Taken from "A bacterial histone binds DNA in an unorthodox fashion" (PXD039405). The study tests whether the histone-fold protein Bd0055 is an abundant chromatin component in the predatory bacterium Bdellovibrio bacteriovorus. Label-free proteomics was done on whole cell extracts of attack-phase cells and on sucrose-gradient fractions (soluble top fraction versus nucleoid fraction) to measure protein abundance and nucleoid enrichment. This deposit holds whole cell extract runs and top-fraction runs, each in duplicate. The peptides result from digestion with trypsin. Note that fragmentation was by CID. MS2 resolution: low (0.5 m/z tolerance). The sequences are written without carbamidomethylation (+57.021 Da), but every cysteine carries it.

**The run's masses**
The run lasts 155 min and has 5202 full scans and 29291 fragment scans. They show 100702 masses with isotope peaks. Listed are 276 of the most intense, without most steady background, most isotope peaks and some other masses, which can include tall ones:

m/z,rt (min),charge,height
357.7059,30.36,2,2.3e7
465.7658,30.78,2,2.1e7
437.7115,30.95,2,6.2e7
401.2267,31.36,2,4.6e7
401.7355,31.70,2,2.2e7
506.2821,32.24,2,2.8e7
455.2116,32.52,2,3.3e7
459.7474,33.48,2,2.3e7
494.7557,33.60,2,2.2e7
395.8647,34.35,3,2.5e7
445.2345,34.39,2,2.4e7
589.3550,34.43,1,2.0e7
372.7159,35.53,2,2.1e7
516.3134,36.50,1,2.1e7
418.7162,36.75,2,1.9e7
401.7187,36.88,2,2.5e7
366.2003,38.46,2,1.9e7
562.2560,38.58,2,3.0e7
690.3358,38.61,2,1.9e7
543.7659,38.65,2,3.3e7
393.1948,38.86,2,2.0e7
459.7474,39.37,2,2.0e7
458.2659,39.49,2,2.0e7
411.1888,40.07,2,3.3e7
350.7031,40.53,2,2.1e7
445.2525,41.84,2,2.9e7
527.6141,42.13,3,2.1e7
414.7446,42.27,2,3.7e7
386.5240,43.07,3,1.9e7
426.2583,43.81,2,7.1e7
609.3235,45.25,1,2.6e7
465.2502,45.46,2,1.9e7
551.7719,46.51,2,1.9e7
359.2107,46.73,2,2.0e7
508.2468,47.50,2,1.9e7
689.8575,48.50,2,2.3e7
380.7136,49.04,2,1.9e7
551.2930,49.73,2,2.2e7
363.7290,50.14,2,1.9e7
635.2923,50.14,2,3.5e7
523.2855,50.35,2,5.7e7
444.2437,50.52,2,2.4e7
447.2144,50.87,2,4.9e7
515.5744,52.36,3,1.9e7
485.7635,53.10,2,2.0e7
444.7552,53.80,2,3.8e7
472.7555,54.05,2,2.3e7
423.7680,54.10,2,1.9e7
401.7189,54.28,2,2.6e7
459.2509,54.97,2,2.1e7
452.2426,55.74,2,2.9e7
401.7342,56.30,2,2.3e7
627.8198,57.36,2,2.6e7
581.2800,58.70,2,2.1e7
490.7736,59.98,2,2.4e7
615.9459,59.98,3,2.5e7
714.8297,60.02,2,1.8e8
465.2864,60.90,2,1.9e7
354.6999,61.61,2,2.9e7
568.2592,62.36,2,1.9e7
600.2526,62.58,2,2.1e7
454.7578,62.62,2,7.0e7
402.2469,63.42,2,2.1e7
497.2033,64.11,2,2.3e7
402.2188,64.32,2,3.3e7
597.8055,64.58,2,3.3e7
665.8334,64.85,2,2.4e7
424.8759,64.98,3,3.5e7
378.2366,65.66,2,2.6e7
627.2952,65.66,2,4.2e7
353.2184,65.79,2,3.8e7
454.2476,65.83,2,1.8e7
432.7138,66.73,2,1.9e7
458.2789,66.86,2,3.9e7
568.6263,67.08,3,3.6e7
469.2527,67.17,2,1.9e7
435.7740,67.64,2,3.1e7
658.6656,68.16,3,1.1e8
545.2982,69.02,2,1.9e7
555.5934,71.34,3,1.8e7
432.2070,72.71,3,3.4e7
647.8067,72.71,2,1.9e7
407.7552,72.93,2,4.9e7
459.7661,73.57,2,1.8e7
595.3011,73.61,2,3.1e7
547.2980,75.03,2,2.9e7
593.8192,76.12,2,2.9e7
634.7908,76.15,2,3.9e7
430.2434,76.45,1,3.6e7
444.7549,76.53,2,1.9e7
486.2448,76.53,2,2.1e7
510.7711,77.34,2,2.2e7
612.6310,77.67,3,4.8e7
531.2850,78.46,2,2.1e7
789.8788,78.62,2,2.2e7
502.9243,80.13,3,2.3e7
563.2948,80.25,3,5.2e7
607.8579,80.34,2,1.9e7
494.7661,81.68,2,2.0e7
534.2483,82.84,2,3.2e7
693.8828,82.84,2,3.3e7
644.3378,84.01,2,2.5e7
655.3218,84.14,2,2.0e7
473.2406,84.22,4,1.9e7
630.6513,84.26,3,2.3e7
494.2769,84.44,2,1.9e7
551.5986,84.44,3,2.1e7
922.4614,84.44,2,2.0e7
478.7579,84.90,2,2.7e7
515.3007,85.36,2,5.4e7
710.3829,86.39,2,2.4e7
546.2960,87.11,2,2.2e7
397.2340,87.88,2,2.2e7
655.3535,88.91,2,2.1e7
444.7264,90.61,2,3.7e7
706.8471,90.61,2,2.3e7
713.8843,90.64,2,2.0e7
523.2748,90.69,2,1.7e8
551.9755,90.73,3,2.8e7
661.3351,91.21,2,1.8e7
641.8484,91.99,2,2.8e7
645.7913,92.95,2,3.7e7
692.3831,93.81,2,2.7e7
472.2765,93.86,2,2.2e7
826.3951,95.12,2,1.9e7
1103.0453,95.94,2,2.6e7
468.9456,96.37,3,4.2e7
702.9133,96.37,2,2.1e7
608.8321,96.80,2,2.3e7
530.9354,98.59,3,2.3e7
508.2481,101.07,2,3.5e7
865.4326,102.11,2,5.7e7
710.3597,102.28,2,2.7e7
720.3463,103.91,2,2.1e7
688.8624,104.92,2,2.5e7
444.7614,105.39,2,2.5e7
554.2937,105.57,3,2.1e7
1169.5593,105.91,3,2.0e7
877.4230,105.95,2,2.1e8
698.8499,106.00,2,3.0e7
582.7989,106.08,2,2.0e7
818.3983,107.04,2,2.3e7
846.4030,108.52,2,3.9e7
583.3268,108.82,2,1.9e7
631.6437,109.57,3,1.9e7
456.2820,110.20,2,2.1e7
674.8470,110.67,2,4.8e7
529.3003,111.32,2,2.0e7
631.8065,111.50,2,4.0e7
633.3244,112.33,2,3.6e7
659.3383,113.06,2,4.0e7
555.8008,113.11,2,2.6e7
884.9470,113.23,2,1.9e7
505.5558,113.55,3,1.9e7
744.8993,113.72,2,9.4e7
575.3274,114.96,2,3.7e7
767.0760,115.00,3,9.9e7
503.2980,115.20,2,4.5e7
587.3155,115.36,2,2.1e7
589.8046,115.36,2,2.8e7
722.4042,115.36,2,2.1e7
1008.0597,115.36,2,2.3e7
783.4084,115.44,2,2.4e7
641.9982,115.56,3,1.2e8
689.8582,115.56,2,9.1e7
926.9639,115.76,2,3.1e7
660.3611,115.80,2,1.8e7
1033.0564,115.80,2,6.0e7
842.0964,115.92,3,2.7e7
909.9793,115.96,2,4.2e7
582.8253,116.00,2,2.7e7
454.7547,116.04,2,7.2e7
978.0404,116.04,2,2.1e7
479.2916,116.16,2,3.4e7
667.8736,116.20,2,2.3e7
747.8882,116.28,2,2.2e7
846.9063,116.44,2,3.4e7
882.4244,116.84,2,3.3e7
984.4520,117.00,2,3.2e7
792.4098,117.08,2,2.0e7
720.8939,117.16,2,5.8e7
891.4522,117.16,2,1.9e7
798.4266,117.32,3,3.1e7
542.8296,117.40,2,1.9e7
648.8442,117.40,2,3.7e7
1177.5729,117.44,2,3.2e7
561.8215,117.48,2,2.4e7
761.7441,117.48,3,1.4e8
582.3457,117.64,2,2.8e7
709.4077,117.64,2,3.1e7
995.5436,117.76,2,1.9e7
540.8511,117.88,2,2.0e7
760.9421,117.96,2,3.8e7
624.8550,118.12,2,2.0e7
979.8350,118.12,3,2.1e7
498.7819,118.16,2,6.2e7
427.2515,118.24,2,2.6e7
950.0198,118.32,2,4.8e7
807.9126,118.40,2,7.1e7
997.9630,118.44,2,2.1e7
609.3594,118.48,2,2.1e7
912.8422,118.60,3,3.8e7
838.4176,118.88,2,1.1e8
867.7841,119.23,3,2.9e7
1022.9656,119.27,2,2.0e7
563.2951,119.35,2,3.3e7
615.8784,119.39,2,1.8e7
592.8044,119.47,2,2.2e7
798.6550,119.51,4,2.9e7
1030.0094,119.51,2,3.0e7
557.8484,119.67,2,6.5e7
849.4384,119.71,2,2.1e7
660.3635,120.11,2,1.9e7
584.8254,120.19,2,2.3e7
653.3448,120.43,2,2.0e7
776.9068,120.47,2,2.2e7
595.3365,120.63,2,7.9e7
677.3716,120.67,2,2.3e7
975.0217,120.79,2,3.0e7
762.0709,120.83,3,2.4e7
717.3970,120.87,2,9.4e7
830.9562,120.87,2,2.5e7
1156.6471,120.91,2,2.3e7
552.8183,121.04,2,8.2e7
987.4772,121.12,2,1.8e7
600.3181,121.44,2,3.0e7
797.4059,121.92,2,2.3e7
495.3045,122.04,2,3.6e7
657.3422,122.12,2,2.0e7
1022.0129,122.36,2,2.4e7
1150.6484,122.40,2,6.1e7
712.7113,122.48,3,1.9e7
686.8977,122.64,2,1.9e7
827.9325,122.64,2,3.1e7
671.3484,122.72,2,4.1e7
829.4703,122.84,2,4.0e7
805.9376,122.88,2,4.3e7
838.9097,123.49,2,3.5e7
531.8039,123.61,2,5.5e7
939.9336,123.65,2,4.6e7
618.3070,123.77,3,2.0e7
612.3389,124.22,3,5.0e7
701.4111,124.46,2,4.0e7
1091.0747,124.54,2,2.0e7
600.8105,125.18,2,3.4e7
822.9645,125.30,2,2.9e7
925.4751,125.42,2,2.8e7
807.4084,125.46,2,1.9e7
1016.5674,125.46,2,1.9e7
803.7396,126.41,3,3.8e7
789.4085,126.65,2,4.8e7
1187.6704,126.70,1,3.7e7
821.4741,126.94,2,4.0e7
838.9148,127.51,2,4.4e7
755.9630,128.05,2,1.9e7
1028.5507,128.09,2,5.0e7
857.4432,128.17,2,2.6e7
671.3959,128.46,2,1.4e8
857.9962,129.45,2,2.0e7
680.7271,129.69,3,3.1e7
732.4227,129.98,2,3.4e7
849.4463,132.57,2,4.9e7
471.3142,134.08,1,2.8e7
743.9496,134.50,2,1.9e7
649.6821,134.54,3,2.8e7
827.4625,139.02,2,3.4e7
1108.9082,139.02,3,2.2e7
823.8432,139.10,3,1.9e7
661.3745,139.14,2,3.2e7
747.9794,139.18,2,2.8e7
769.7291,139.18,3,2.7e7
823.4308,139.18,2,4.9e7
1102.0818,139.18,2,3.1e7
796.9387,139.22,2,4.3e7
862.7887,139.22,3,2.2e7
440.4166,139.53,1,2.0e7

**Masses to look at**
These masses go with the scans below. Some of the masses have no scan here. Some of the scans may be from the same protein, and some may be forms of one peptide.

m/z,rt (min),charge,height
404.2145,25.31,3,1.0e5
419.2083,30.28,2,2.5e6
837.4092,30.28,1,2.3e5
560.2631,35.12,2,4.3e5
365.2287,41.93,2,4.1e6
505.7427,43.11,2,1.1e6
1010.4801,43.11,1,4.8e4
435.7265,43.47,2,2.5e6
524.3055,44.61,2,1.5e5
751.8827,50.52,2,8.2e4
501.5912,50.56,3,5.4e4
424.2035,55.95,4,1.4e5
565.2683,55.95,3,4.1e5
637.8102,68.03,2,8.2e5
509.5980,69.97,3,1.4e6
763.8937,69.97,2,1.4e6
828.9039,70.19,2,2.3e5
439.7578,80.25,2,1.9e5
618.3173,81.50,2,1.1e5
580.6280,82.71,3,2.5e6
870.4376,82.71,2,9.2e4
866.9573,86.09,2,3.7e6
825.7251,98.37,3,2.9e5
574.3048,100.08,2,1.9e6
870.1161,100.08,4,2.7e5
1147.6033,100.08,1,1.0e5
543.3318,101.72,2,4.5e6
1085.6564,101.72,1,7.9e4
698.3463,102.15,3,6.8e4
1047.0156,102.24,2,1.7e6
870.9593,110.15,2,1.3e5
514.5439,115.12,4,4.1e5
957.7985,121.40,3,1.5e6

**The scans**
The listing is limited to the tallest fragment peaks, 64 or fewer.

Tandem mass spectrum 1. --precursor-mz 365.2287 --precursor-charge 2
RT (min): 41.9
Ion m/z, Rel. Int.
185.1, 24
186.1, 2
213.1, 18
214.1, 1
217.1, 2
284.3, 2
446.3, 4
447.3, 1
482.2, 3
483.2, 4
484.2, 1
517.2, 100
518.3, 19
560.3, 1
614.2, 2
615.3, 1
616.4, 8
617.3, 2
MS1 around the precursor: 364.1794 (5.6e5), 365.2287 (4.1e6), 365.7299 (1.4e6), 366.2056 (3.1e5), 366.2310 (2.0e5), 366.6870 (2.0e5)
Sequences that fit: {"LVAGLEK": 0.40, "IVAGIEK": 0.40, "IVAGLEK": 0.15}
The I/L forms fit the peaks equally well.
Matched peaks (first sequence): a2+ 185.1, b2+ 213.1, y4+ 446.3, y4+ 13C 447.3, y5+ 517.2, y5+ 13C 518.3, y6+ 616.4, y6+ 13C 617.3

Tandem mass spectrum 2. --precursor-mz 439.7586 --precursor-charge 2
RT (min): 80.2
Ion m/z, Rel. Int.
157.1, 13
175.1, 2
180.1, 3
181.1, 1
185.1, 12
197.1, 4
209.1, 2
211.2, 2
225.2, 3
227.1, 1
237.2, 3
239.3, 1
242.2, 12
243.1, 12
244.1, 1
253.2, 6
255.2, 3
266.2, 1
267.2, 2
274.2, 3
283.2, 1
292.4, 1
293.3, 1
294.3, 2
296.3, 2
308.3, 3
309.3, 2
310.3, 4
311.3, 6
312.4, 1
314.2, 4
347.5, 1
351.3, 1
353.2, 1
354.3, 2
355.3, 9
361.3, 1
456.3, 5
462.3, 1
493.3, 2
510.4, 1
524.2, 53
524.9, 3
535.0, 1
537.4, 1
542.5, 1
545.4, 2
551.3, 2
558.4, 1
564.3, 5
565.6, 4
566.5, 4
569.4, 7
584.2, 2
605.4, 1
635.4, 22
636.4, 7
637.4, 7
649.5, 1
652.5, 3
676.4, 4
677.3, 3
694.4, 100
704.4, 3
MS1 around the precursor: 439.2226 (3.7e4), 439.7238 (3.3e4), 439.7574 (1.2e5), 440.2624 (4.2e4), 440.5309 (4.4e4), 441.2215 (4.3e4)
Sequences that fit: {"ALGLSYVR": 0.99}
Matched peaks: a2+ or y1-H2O+ 157.1, y1+ 175.1, b2+ 185.1, b3+ 242.2, y2+ 274.2, b4+ 355.3, y4+ 524.2, y5+ 637.4, y6+ 694.4, b7+ 704.4

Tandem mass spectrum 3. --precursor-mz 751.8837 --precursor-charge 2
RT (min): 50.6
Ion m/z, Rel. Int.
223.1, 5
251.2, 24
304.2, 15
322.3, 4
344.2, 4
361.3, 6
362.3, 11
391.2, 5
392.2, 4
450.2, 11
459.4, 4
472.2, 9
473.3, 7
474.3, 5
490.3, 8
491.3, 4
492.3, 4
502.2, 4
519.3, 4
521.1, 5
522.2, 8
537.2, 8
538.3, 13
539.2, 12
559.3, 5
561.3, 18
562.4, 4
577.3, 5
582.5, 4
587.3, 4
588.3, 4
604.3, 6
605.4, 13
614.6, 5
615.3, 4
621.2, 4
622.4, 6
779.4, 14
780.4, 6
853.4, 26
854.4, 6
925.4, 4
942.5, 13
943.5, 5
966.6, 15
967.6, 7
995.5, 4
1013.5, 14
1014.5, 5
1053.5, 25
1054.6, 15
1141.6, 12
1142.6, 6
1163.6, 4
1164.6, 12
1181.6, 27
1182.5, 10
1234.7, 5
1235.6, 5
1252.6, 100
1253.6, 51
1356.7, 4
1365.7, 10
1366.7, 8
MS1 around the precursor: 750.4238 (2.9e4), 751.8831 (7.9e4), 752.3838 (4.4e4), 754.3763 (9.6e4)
Sequences that fit: {"HLAQSIEYAQSQK": 0.99}
Matched peaks: a2+ 223.1, b2+ 251.2, b3-H2O+ 304.2, b3+ 322.3, y3-H2O+ 344.2, y3+ 362.3, b4+ 450.2, y4-H2O+ 472.2, y4+ 490.3, b5-H2O+ 519.3, b5+ 537.2, y5+ 561.3, y5+ 13C 562.4, a6+ 622.4, b7+ 779.4, b7+ 13C 780.4, y7+ 853.4, y7+ 13C 854.4, b8-NH3+ 925.4, b8+ 942.5, b8+ 13C 943.5, y8+ 966.6, y8+ 13C 967.6, b9-H2O+ 995.5, b9+ 1013.5, b9+ 13C 1014.5, y9+ 1053.5, y9+ 13C 1054.6, b10+ 1141.6, b10+ 13C 1142.6, y10-H2O+ 1163.6, y10-NH3+ 1164.6, y10+ 1181.6, y10+ 13C 1182.5, y11-H2O+ 1234.7, y11-NH3+ 1235.6, y11+ 1252.6, y11+ 13C 1253.6, b12+ 1356.7, y12+ 1365.7, y12+ 13C 1366.7

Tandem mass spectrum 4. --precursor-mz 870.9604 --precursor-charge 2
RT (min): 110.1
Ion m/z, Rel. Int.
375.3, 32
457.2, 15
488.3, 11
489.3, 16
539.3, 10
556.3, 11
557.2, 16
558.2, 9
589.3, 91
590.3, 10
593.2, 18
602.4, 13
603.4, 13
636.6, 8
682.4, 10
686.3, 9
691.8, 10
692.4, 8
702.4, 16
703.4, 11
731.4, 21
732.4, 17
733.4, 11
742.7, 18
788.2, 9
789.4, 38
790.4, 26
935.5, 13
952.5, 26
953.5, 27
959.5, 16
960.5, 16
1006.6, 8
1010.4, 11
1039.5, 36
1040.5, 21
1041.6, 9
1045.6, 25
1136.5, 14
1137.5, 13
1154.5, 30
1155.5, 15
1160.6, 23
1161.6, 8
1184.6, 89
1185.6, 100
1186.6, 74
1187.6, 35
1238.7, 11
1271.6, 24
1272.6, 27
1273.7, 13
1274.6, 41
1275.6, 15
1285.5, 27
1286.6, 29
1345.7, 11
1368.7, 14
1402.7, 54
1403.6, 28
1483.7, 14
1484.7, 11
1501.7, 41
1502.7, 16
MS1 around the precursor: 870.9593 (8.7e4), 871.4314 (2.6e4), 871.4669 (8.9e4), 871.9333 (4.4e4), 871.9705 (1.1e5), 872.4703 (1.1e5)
Sequences that fit: {"IVEQSPQLDELNSLR": 0.90}
Matched peaks: y3+ 375.3, y4+ 489.3, b5-H2O+ 539.3, b5+ 557.2, y10++ 593.2, y5+ 602.4, y6+ 731.4, y8+ 959.5, b9+ 1010.4, y10+ 1184.6, y11+ 1271.6

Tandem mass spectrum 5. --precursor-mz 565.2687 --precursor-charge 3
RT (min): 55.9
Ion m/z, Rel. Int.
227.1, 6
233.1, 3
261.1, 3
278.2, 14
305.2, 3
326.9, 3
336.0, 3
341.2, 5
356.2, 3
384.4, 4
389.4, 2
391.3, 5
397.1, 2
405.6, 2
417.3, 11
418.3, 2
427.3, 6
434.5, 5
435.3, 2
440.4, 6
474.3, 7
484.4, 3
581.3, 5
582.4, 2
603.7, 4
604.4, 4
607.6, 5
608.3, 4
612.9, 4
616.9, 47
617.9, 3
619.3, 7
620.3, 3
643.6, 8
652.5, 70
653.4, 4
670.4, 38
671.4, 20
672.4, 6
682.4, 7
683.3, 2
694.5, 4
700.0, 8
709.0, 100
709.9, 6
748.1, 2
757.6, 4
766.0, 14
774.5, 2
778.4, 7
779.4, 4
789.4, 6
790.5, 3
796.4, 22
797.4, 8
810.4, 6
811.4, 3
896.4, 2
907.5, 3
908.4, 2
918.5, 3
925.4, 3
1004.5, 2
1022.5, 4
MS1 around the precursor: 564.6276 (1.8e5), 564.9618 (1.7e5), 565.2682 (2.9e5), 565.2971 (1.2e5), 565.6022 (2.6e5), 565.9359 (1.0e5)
Sequences that fit: {"YNLADGIHPNEEGHK": 0.99}
Matched peaks: b2+ 278.2, y3+ 341.2, b3+ 391.3, y8++ 474.3, b11++ 612.9, y11++ 616.9, y12-H2O++ 643.6, y12++ 652.5, y13++ 709.0, y14++ 766.0, b14++ 774.5, y7+ 810.4, y7+ 13C 811.4

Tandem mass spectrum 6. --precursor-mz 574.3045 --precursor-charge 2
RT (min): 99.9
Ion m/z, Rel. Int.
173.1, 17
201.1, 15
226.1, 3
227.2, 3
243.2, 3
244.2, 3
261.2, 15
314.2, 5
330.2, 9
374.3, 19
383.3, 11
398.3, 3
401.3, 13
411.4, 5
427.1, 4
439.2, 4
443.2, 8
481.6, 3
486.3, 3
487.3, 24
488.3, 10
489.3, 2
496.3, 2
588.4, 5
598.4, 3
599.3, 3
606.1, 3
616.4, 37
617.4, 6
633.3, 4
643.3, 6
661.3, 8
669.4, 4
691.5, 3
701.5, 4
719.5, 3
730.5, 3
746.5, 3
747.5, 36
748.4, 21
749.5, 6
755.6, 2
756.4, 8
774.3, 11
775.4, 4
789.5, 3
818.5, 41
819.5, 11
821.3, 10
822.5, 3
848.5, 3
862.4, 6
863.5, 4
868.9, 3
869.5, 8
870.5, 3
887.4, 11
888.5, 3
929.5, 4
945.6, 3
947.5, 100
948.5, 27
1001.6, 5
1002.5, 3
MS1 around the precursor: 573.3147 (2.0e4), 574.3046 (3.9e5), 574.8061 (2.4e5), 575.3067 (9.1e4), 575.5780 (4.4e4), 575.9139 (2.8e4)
Sequences that fit: {"SIEAMELINK": 0.99}
Matched peaks: a2+ 173.1, b2+ 201.1, y2-H2O+ 243.2, y2+ 261.2, b3+ 330.2, y3+ 374.3, b4-H2O+ 383.3, b4+ 401.3, y4+ 487.3, y4+ 13C 488.3, y5-H2O+ 598.4, y5+ 616.4, y5+ 13C 617.4, b6-H2O+ 643.3, b6+ 661.3, y6+ 747.5, y6+ 13C 748.4, b7-H2O+ 756.4, b7+ 774.3, b7+ 13C 775.4, y7+ 818.5, y7+ 13C 819.5, b8-H2O+ 869.5, b8-H2O+ 13C 870.5, b8+ 887.4, b8+ 13C 888.5, y8-H2O+ 929.5, y8+ 947.5, y8+ 13C 948.5, b9+ 1001.6, b9+ 13C 1002.5

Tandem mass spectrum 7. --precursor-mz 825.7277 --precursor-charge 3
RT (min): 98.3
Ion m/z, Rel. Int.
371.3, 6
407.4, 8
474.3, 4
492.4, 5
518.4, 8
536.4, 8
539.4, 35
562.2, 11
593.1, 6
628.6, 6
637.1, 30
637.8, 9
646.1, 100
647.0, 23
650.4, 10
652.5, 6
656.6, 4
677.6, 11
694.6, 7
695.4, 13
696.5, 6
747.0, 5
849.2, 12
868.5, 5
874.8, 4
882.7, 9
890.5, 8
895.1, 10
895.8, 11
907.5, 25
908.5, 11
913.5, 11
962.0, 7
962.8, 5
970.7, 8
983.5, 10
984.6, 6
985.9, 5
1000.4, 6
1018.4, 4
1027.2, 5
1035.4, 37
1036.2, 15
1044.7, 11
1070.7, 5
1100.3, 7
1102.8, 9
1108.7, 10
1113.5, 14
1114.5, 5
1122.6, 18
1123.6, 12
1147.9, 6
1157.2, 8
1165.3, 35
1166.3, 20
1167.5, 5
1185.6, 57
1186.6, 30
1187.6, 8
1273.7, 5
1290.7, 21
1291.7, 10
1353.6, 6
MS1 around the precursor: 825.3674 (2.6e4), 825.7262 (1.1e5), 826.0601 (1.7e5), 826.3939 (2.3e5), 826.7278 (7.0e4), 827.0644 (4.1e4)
Sequences that fit: none found

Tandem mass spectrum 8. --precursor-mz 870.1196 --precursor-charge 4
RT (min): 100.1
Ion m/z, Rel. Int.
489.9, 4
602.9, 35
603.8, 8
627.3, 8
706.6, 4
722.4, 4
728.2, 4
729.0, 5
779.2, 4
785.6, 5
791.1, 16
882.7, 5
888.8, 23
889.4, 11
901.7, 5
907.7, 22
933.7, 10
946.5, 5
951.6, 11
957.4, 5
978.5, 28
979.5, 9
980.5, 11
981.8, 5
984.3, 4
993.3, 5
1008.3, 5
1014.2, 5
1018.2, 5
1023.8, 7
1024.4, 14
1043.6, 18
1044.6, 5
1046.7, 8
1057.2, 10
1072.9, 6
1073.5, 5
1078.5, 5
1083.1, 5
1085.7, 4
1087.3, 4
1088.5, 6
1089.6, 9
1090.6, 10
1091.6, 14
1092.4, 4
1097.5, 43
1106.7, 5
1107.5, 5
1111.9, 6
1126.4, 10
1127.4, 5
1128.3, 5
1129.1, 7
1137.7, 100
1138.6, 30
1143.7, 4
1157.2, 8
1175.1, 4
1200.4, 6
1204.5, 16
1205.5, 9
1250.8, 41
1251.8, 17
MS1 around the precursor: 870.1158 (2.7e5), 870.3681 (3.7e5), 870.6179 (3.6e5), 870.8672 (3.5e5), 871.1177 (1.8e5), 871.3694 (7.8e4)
Sequences that fit: {"TSGYSLDEIQNHHHSMFCEPEYGMSTEYK": 0.95}
Matched peaks: y10++ 602.9, y5+ 627.3, b20+++ 791.1, b23+++ 907.7, y8+ 978.5, y8+ 13C 979.5, b27+++ 1057.2, y27+++ 1097.5, y28+++ or y18-H2O++ 1126.4, b19++ 1137.7, y10+ 1204.5, y10+ 13C 1205.5, b21++ 1250.8

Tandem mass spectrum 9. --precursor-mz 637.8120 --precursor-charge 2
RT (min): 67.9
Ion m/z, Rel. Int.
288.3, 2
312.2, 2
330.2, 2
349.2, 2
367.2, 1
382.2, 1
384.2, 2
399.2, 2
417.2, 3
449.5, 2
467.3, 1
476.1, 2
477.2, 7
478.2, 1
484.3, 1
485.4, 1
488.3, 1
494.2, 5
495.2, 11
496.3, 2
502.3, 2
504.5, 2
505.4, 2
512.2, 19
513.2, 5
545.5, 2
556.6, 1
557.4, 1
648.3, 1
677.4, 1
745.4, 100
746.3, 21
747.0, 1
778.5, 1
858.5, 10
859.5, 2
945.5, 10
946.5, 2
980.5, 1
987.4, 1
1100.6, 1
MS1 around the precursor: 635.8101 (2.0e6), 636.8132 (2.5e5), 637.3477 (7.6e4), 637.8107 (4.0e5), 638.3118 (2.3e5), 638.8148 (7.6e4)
Sequences that fit: {"GSGQSLPCAELR": 0.99}
Matched peaks: b6-H2O+ 512.2, y6+ 745.4, y6+ 13C 746.3, y7+ 858.5, y7+ 13C 859.5, y8+ 945.5, y8+ 13C 946.5

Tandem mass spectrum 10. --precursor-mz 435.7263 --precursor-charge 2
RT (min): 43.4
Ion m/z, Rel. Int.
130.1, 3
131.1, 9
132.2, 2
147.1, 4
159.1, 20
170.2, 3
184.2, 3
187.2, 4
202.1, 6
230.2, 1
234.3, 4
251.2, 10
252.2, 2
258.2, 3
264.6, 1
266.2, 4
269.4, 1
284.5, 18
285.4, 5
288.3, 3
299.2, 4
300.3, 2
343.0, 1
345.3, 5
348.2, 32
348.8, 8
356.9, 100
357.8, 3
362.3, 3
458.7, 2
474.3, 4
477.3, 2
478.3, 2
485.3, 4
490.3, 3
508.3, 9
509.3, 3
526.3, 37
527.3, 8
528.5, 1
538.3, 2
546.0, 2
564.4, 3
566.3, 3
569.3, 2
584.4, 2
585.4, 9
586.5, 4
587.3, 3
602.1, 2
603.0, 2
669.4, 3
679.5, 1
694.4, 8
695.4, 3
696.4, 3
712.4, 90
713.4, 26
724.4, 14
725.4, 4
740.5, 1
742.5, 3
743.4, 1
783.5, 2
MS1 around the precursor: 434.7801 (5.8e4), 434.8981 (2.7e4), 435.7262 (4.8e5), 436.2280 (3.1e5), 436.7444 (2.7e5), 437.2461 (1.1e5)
Sequences that fit: {"SAWELHK": 0.99}
Matched peaks: y1-NH3+ 130.1, a2+ 131.1, y1+ 147.1, y2-H2O+ 266.2, b3+ 345.3, y5++ 356.9, b4+ 474.3, y4-H2O+ 508.3, y4+ 526.3, y4+ 13C 527.3, b5+ 587.3, y5-H2O+ 694.4, y5+ 712.4, y5+ 13C 713.4, b6+ 724.4, b6+ 13C 725.4, y6+ 783.5

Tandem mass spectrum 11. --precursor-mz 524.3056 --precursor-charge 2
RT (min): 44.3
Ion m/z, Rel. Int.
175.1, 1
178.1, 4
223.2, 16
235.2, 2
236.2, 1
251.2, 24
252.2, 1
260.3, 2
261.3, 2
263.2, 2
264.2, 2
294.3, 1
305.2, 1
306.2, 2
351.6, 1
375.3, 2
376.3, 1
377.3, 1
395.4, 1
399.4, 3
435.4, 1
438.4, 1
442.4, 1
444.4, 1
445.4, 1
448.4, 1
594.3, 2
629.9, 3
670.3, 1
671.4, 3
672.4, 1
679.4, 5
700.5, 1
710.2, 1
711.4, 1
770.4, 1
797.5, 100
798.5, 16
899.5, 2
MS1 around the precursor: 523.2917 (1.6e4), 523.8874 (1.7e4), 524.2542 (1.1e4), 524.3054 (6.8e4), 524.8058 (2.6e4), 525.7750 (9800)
Sequences that fit: {"HIPGAIVQGR": 0.35}
Matched peaks: a2+ 223.2, b2+ 251.2, y8++ 399.4, b7-NH3+ 671.4, b7-NH3+ 13C 672.4, y8+ 797.5

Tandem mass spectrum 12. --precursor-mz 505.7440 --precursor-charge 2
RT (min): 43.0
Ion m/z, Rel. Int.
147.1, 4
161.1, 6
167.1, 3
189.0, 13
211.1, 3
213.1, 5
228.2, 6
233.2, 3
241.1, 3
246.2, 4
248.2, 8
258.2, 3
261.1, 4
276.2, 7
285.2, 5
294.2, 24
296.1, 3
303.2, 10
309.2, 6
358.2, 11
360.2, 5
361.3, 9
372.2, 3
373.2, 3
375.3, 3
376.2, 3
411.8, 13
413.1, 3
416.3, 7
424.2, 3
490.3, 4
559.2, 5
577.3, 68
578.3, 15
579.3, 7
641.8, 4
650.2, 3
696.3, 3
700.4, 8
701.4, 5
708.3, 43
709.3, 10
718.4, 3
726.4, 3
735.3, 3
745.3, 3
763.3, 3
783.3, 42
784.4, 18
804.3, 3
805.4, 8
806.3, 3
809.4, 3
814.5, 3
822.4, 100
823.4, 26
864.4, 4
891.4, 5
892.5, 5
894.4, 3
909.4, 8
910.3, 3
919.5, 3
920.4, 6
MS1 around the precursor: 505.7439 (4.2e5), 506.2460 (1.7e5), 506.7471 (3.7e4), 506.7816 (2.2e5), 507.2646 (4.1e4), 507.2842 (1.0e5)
Sequences that fit: {"TSNMSELTK": 0.99}
Matched peaks: y1+ 147.1, a2+ 161.1, b2+ 189.0, y2+ 248.2, b3-H2O+ 285.2, b3+ 303.2, y3+ 361.3, y7++ 411.8, y4+ 490.3, y5-H2O+ 559.2, y5+ 577.3, y5+ 13C 578.3, b6+ 650.2, y6+ 708.3, y6+ 13C 709.3, a7+ 735.3, b7-H2O+ 745.3, b7+ 763.3, y7-H2O+ 804.3, y7-NH3+ 805.4, y7-NH3+ 13C 806.3, y7+ 822.4, y7+ 13C 823.4, b8+ 864.4, y8-H2O+ 891.4, y8-NH3+ 892.5, y8+ 909.4, y8+ 13C 910.3

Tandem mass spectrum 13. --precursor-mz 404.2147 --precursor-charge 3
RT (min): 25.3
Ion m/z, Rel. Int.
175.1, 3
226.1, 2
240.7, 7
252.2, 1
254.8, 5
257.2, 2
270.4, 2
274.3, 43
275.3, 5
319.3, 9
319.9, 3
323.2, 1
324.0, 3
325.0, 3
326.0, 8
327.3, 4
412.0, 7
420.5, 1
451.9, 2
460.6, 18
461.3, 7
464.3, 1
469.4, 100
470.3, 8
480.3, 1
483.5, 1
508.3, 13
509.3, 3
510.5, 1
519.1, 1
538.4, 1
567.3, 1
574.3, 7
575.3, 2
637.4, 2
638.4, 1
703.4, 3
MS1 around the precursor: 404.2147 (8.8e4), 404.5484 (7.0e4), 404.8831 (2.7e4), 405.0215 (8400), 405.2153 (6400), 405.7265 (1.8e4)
Sequences that fit: {"RLTHENADVR": 0.99}
Matched peaks: y1+ 175.1, b4++ 254.8, y2+ 274.3, b5++ 319.3, b8-H2O++ or b8-NH3++ 460.6, b8++ 469.4, b4+ 508.3, b4+ 13C 509.3, y5+ 574.3, y5+ 13C 575.3, b5+ 637.4, b5+ 13C 638.4, y6+ 703.4

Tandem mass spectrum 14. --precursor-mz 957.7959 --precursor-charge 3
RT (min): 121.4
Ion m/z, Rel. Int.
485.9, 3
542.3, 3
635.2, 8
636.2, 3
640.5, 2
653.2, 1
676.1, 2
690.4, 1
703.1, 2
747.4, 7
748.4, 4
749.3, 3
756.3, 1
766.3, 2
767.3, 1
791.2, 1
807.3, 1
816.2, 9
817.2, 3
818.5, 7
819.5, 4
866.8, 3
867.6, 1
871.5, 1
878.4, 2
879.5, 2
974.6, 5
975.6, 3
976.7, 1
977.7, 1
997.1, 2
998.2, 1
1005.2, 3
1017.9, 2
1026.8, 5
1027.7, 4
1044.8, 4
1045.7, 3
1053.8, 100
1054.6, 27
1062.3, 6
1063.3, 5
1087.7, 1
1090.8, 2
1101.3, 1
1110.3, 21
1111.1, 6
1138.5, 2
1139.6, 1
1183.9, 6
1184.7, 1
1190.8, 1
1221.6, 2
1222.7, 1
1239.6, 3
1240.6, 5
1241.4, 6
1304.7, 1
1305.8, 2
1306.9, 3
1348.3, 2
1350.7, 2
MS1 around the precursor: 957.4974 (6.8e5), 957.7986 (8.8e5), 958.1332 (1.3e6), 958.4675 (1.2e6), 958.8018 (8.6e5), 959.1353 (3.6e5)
Sequences that fit: unidentified

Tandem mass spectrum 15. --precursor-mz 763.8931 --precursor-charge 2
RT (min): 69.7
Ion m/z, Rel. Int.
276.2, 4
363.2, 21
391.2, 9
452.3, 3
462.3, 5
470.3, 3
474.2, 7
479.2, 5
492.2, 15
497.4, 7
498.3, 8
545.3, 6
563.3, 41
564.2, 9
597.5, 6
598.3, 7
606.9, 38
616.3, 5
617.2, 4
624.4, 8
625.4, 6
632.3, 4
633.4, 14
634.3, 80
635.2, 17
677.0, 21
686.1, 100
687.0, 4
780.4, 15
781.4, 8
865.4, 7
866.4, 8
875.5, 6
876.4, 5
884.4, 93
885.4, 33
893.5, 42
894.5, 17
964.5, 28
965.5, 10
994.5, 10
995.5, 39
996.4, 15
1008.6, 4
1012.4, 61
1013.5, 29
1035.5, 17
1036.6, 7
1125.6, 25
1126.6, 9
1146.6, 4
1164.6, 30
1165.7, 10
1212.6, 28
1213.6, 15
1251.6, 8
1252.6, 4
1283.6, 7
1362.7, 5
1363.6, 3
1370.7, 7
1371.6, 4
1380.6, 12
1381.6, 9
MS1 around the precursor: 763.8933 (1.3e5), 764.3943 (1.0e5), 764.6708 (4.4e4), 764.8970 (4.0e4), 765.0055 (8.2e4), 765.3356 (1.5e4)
Sequences that fit: {"GVSASIQHIAAESEK": 0.99}
Matched peaks: y2+ 276.2, y3+ 363.2, y4-H2O+ 474.2, y4+ 492.2, b6-H2O+ 497.4, y5-H2O+ 545.3, y5+ 563.3, y5+ 13C 564.2, y11++ 606.9, y6-H2O+ 616.3, y12-H2O++ 633.4, y6+ 634.3, y6+ 13C 635.2, y13-H2O++ 677.0, y13++ 686.1, b8+ 780.4, b8+ 13C 781.4, a9+ 865.4, y8-H2O+ 866.4, b9-H2O+ 875.5, y8+ 884.4, y8+ 13C 885.4, b9+ 893.5, b9+ 13C 894.5, b10+ 964.5, b10+ 13C 965.5, y9-H2O+ 994.5, y9-NH3+ 995.5, y9-NH3+ 13C 996.4, y9+ 1012.4, y9+ 13C 1013.5, b11+ 1035.5, b11+ 13C 1036.6, y10+ 1125.6, y10+ 13C 1126.6, b12-H2O+ 1146.6, b12+ 1164.6, b12+ 13C 1165.7, y11+ 1212.6, y11+ 13C 1213.6, b13+ 1251.6, b13+ 13C 1252.6, y12+ 1283.6, b14-H2O+ 1362.7, y13+ 1370.7, y13+ 13C 1371.6, b14+ 1380.6, b14+ 13C 1381.6

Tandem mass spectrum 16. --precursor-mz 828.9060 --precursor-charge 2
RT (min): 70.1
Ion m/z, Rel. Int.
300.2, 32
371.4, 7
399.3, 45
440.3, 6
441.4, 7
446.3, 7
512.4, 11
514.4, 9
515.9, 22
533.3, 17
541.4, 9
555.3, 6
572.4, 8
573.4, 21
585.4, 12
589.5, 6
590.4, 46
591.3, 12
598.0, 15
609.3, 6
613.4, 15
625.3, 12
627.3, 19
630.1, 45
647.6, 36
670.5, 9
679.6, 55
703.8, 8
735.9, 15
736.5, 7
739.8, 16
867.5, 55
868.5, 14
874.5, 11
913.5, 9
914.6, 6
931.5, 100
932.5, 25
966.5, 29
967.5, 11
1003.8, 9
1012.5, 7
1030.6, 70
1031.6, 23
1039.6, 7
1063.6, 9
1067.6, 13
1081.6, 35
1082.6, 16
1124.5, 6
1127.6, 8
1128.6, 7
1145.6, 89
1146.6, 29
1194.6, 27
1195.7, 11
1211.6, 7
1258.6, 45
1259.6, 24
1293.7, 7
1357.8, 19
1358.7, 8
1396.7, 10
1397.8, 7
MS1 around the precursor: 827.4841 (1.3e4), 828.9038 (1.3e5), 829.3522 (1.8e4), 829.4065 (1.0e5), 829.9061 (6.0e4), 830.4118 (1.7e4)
Sequences that fit: {"DAIVIDVGM[+15.9949]HGSGQGGK": 0.99}
Matched peaks: b3+ 300.2, b4+ 399.3, y5+ 446.3, b5+ 512.4, y11++ 515.9, y6+ 533.3, y12++ or y7-NH3+ 573.4, y7+ 590.4, y7+ 13C 591.3, b6-H2O+ 609.3, b6+ 627.3, y13++ 630.1, y14-H2O++ 670.5, y14++ 679.6, y15++ 735.9, y9+ 874.5, y10-H2O+ or b9-NH3+ 913.5, y10+ 931.5, y10+ 13C 932.5, y11-H2O+ 1012.5, y11+ 1030.6, y11+ 13C 1031.6, a10+ 1039.6, b10+ 1067.6, b11+ 1124.5, y12-H2O+ 1127.6, y12+ 1145.6, y12+ 13C 1146.6, b12+ 1211.6, y13+ 1258.6, y13+ 13C 1259.6, y14+ 1357.8, y14+ 13C 1358.7, b14+ 1396.7, b14+ 13C 1397.8

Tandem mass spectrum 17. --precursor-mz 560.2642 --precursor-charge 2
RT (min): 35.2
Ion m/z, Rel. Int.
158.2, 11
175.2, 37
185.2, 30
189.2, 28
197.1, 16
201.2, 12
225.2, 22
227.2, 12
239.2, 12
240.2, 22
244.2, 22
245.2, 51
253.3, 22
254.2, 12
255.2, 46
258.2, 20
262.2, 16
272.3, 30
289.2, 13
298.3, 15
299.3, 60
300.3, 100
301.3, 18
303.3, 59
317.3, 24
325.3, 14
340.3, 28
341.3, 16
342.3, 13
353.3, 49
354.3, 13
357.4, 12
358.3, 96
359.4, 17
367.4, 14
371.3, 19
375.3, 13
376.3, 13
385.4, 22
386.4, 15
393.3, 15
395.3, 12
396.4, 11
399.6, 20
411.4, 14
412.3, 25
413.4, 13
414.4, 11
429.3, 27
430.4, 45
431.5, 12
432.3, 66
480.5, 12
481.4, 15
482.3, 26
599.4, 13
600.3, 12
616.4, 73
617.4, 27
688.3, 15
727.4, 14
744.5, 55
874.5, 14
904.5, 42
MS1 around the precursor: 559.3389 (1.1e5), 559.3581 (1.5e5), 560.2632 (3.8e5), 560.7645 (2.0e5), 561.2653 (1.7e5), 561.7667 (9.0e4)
Sequences that fit: {"NTCQLAEQR": 0.99}
Matched peaks: y1+ 175.2, y2+ 303.3, y3+ 432.3, b5-H2O+ or y5-NH3+ 599.4, y5+ 616.4, b6+ 688.3, y6-NH3+ 727.4, y6+ 744.5, y7+ 904.5

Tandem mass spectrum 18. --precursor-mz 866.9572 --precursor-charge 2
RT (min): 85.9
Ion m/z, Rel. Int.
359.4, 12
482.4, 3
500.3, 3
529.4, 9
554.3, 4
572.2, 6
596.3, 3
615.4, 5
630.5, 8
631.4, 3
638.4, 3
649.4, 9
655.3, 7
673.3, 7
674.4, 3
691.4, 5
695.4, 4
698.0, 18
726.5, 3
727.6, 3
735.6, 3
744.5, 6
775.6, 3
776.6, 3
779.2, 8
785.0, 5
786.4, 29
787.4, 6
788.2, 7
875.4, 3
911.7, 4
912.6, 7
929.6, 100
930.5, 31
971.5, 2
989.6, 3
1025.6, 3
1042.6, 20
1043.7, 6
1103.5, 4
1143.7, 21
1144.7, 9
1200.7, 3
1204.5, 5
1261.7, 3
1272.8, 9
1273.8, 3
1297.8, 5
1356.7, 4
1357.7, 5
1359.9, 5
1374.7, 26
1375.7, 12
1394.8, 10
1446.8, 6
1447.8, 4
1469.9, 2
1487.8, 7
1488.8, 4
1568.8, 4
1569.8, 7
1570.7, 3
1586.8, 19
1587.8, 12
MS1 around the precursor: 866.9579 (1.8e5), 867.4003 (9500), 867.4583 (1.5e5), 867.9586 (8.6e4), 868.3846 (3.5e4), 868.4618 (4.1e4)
Sequences that fit: {"SAQSSETIANNTGILVK": 0.99}
Matched peaks: y3+ 359.4, y5+ 529.4, b6-H2O+ 572.2, y6+ 630.5, y6+ 13C 631.4, b7-H2O+ 673.3, b7+ 691.4, y7-H2O+ 726.5, y7+ 744.5, b8-H2O+ 786.4, b9+ 875.4, y9-NH3+ 912.6, y9+ 929.6, y9+ 13C 930.5, b10-H2O+ 971.5, b10+ 989.6, y10-NH3+ 1025.6, y10+ 1042.6, y10+ 13C 1043.7, b11+ 1103.5, y11+ 1143.7, y11+ 13C 1144.7, b12+ 1204.5, b13+ 1261.7, y12+ 1272.8, y12+ 13C 1273.8, b14-H2O+ 1356.7, b14-NH3+ 1357.7, y13+ 1359.9, b14+ 1374.7, b14+ 13C 1375.7, y14+ 1446.8, y14+ 13C 1447.8, b15-H2O+ 1469.9, b15+ 1487.8, b15+ 13C 1488.8, b16-H2O+ 1568.8, b16-NH3+ 1569.8, b16-NH3+ 13C 1570.7, b16+ 1586.8, b16+ 13C 1587.8

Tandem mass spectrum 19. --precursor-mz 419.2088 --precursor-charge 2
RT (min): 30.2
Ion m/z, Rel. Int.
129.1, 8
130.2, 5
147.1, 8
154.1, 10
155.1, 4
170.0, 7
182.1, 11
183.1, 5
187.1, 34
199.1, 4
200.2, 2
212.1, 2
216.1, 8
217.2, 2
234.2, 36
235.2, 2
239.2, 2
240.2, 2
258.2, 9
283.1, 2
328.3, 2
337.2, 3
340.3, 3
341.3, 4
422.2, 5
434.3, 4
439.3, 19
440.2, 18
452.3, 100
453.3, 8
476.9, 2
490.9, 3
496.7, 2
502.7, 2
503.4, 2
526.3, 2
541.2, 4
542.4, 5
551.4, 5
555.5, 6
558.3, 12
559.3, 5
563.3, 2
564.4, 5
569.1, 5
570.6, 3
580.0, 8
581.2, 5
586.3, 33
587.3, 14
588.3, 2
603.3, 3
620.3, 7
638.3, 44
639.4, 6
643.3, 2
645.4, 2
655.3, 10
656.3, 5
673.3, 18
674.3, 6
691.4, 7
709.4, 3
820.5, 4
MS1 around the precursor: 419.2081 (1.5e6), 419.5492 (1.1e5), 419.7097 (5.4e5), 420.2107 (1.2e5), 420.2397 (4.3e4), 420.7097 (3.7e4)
Sequences that fit: {"QAGEAFSK": 0.99}
Matched peaks: y1-H2O+ 129.1, y1+ 147.1, b2-H2O+ 182.1, y2-H2O+ 216.1, y2+ 234.2, b3-H2O+ 239.2, b3-NH3+ 240.2, y4-H2O+ 434.3, b5-H2O+ 439.3, y4+ 452.3, y4+ 13C 453.3, y5-H2O+ 563.3, b6-H2O+ 586.3, y6-H2O+ 620.3, y6+ 638.3, y6+ 13C 639.4, b7-H2O+ 673.3, y7+ 709.4

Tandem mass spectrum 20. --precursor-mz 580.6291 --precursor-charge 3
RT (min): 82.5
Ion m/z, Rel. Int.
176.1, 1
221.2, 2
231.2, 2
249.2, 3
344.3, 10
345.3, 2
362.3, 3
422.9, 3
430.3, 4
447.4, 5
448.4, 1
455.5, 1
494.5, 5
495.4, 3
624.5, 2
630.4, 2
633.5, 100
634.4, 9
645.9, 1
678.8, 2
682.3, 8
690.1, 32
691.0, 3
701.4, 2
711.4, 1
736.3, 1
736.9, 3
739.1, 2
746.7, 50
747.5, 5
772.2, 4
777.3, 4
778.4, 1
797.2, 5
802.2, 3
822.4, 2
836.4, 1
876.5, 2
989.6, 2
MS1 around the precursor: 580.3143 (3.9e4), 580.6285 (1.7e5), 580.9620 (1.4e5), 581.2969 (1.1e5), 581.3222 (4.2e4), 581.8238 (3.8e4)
Sequences that fit: {"FTIIPDSGHAAAEPGTR": 0.99}
Matched peaks: a2+ 221.2, b2+ 249.2, b3-H2O+ 344.3, b3+ 362.3, y4+ 430.3, a4+ 447.4, y6+ 630.4, y13++ 633.5, y14++ 690.1, y7+ 701.4, y15++ 746.7, y16++ 797.2

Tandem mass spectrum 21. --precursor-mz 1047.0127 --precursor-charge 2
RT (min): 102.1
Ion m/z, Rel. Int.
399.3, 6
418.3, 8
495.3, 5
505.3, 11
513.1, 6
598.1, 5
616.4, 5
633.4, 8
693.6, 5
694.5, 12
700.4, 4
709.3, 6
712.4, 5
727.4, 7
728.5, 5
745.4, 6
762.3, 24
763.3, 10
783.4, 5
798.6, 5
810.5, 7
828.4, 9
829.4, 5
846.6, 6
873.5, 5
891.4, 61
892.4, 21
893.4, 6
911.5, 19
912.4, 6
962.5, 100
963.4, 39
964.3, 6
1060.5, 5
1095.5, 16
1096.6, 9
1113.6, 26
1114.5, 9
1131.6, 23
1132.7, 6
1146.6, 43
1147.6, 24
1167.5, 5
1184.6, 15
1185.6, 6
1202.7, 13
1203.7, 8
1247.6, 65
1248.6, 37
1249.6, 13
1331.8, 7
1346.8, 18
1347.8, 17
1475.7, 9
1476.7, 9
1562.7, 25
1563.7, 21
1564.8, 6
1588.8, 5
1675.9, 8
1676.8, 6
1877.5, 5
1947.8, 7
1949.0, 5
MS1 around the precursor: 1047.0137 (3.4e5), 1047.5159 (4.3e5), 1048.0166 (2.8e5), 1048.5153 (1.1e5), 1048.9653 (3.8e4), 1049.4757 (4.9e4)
Sequences that fit: {"TTQSISEVTLAAEEQSEAAK": 0.99}
Matched peaks: y4+ or b4+ 418.3, y5+ 505.3, b5-H2O+ 513.1, y6-NH3+ 616.4, y6+ 633.4, y7-NH3+ 745.4, y7+ 762.3, y7+ 13C 763.3, b8-H2O+ 828.4, b8+ 846.6, y8+ 891.4, y8+ 13C 892.4, y9+ 962.5, y9+ 13C 963.4, b10+ 1060.5, b11-H2O+ 1113.6, b11+ 1131.6, b11+ 13C 1132.7, y11+ 1146.6, y11+ 13C 1147.6, b12-H2O+ 1184.6, b12+ 1202.7, b12+ 13C 1203.7, y12+ 1247.6, y12+ 13C 1248.6, b13+ 1331.8, y13+ 1346.8, y13+ 13C 1347.8, y14+ 1475.7, y14+ 13C 1476.7, y15+ 1562.7, y15+ 13C 1563.7, b15+ 1588.8, y16+ or b16+ 1675.9

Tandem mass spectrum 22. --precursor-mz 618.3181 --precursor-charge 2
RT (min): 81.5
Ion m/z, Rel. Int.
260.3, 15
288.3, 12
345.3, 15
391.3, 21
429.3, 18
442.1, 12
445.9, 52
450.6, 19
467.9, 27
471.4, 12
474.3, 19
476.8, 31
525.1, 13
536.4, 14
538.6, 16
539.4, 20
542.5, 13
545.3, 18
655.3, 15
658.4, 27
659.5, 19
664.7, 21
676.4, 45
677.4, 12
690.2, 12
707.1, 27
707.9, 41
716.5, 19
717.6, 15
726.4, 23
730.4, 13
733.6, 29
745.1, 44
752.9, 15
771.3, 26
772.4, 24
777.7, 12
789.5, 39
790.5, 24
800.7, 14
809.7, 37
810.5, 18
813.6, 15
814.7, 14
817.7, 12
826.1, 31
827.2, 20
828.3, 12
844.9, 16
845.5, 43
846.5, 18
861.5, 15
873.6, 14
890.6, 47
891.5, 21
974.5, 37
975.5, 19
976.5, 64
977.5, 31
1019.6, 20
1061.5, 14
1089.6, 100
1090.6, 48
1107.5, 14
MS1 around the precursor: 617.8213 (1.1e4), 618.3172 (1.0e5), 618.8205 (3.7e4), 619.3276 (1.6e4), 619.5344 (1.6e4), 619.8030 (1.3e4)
Sequences that fit: {"DTETIREMLK": 0.98}
Matched peaks: y2+ 260.3, y3+ 391.3, b4-H2O+ 429.3, y7++ 445.9, y5-H2O+ 658.4, y5+ 676.4, y5+ 13C 677.4, b6+ 716.5, y6+ 789.5, y6+ 13C 790.5, b7+ 845.5, b7+ 13C 846.5, y7+ 890.6, y7+ 13C 891.5, b8+ 976.5, b8+ 13C 977.5, y8+ 1019.6, a9+ 1061.5, b9+ 1089.6, b9+ 13C 1090.6

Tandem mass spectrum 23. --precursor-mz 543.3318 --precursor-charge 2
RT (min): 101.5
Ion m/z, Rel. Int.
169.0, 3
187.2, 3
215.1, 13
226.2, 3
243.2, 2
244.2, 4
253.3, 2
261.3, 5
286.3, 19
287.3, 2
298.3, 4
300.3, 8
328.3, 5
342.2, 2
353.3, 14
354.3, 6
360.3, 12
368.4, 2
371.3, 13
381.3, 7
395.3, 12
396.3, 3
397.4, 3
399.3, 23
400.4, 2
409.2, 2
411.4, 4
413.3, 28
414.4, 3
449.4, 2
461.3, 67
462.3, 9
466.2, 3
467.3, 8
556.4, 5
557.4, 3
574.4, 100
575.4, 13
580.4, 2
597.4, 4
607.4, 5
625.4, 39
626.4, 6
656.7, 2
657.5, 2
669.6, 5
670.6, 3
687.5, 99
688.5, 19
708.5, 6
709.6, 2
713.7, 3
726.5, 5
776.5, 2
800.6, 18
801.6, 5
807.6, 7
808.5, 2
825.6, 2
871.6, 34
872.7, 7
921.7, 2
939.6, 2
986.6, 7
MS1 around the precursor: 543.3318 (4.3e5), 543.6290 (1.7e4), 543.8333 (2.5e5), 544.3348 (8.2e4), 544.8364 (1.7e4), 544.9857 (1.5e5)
Sequences that fit: {"VDALLLTVNK": 0.99}
Matched peaks: a2+ 187.2, b2+ 215.1, y2-H2O+ 243.2, y2-NH3+ 244.2, y2+ 261.3, b3+ 286.3, y3-H2O+ 342.2, y3+ 360.3, a4+ 371.3, b4-H2O+ 381.3, b4+ 399.3, b4+ 13C 400.4, y4+ 461.3, y4+ 13C 462.3, y5-H2O+ 556.4, y5+ 574.4, y5+ 13C 575.4, b6-H2O+ 607.4, b6+ 625.4, b6+ 13C 626.4, y6-H2O+ 669.6, y6-H2O+ 13C 670.6, y6+ 687.5, y6+ 13C 688.5, b7-H2O+ 708.5, b7-H2O+ 13C 709.6, b7+ 726.5, y7+ 800.6, y7+ 13C 801.6, b8-H2O+ 807.6, b8+ 825.6, y8+ 871.6, y8+ 13C 872.7, b9+ 939.6, y9+ 986.6

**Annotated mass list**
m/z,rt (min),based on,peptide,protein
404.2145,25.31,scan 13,RLTHENADVR,pip
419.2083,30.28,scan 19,QAGEAFSK,mcpA
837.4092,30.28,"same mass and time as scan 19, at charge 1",QAGEAFSK,mcpA
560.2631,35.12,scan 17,NTCQLAEQR,folD
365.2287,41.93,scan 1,LVAGLEK (I or L uncertain),mcpA (or a close relative)
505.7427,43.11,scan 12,TSNMSELTK,folD
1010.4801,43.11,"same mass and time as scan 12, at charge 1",TSNMSELTK,folD
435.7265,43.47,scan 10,SAWELHK,pip
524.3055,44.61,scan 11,HIPGAIVQGR (only a guess),"pip, if the peptide is right"
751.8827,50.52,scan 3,HLAQSIEYAQSQK,Lipase/acylhydrolase domain protein (Q6MQW3)
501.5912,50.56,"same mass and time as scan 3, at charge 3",HLAQSIEYAQSQK,Lipase/acylhydrolase domain protein (Q6MQW3)
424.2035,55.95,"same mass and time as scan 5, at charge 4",YNLADGIHPNEEGHK,Lipase/acylhydrolase domain protein (Q6MQW3)
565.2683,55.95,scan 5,YNLADGIHPNEEGHK,Lipase/acylhydrolase domain protein (Q6MQW3)
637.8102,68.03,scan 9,GSGQSLPCAELR,pip
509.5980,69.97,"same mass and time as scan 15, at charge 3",GVSASIQHIAAESEK,mcpA
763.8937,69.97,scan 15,GVSASIQHIAAESEK,mcpA
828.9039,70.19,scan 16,DAIVIDVGM[+15.9949]HGSGQGGK,folD
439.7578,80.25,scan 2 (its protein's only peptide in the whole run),ALGLSYVR,kdtA (rests on one peptide)
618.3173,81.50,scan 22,DTETIREMLK,pip
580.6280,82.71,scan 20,FTIIPDSGHAAAEPGTR,pip
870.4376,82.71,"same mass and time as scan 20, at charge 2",FTIIPDSGHAAAEPGTR,pip
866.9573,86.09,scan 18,SAQSSETIANNTGILVK,mcpA
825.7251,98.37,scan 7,unassigned,-
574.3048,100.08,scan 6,SIEAMELINK,mcpA
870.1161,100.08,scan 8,TSGYSLDEIQNHHHSMFCEPEYGMSTEYK,mcpA
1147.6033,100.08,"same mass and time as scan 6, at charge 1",SIEAMELINK,mcpA
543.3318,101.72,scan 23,VDALLLTVNK,mcpA
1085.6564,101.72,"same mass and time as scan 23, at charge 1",VDALLLTVNK,mcpA
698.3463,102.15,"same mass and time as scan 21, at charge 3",TTQSISEVTLAAEEQSEAAK,mcpA
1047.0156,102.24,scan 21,TTQSISEVTLAAEEQSEAAK,mcpA
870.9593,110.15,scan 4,IVEQSPQLDELNSLR,mcpA
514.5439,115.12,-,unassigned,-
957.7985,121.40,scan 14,unassigned,-

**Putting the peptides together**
- Scans 1, 4, 6, 8, 15, 18, 19, 21 and 23: 9 peptides of Methyl-accepting chemotaxis protein (mcpA, Q6MJE7). These scans cover residues 31-45, 76-104, 421-430, 546-555 and 636-702 of its 716 residues. 1 of the peptides could also come from a close relative.
- Scans 3 and 5: 2 peptides of Lipase/acylhydrolase domain protein (Bd0340, Q6MQW3). These scans cover residues 108-120 and 171-185 of its 199 residues.
- Scans 9, 10, 13, 20 and 22: 5 peptides of Proline iminopeptidase (pip, Q6MHR0). These scans cover residues 70-81, 91-100, 181-190, 273-279 and 286-302 of its 315 residues. Scan 11 may belong here too.
- Scans 12, 16 and 17: 3 peptides of Bifunctional protein FolD (folD, Q6MI74). These scans cover residues 192-200, 223-239 and 274-282 of its 288 residues.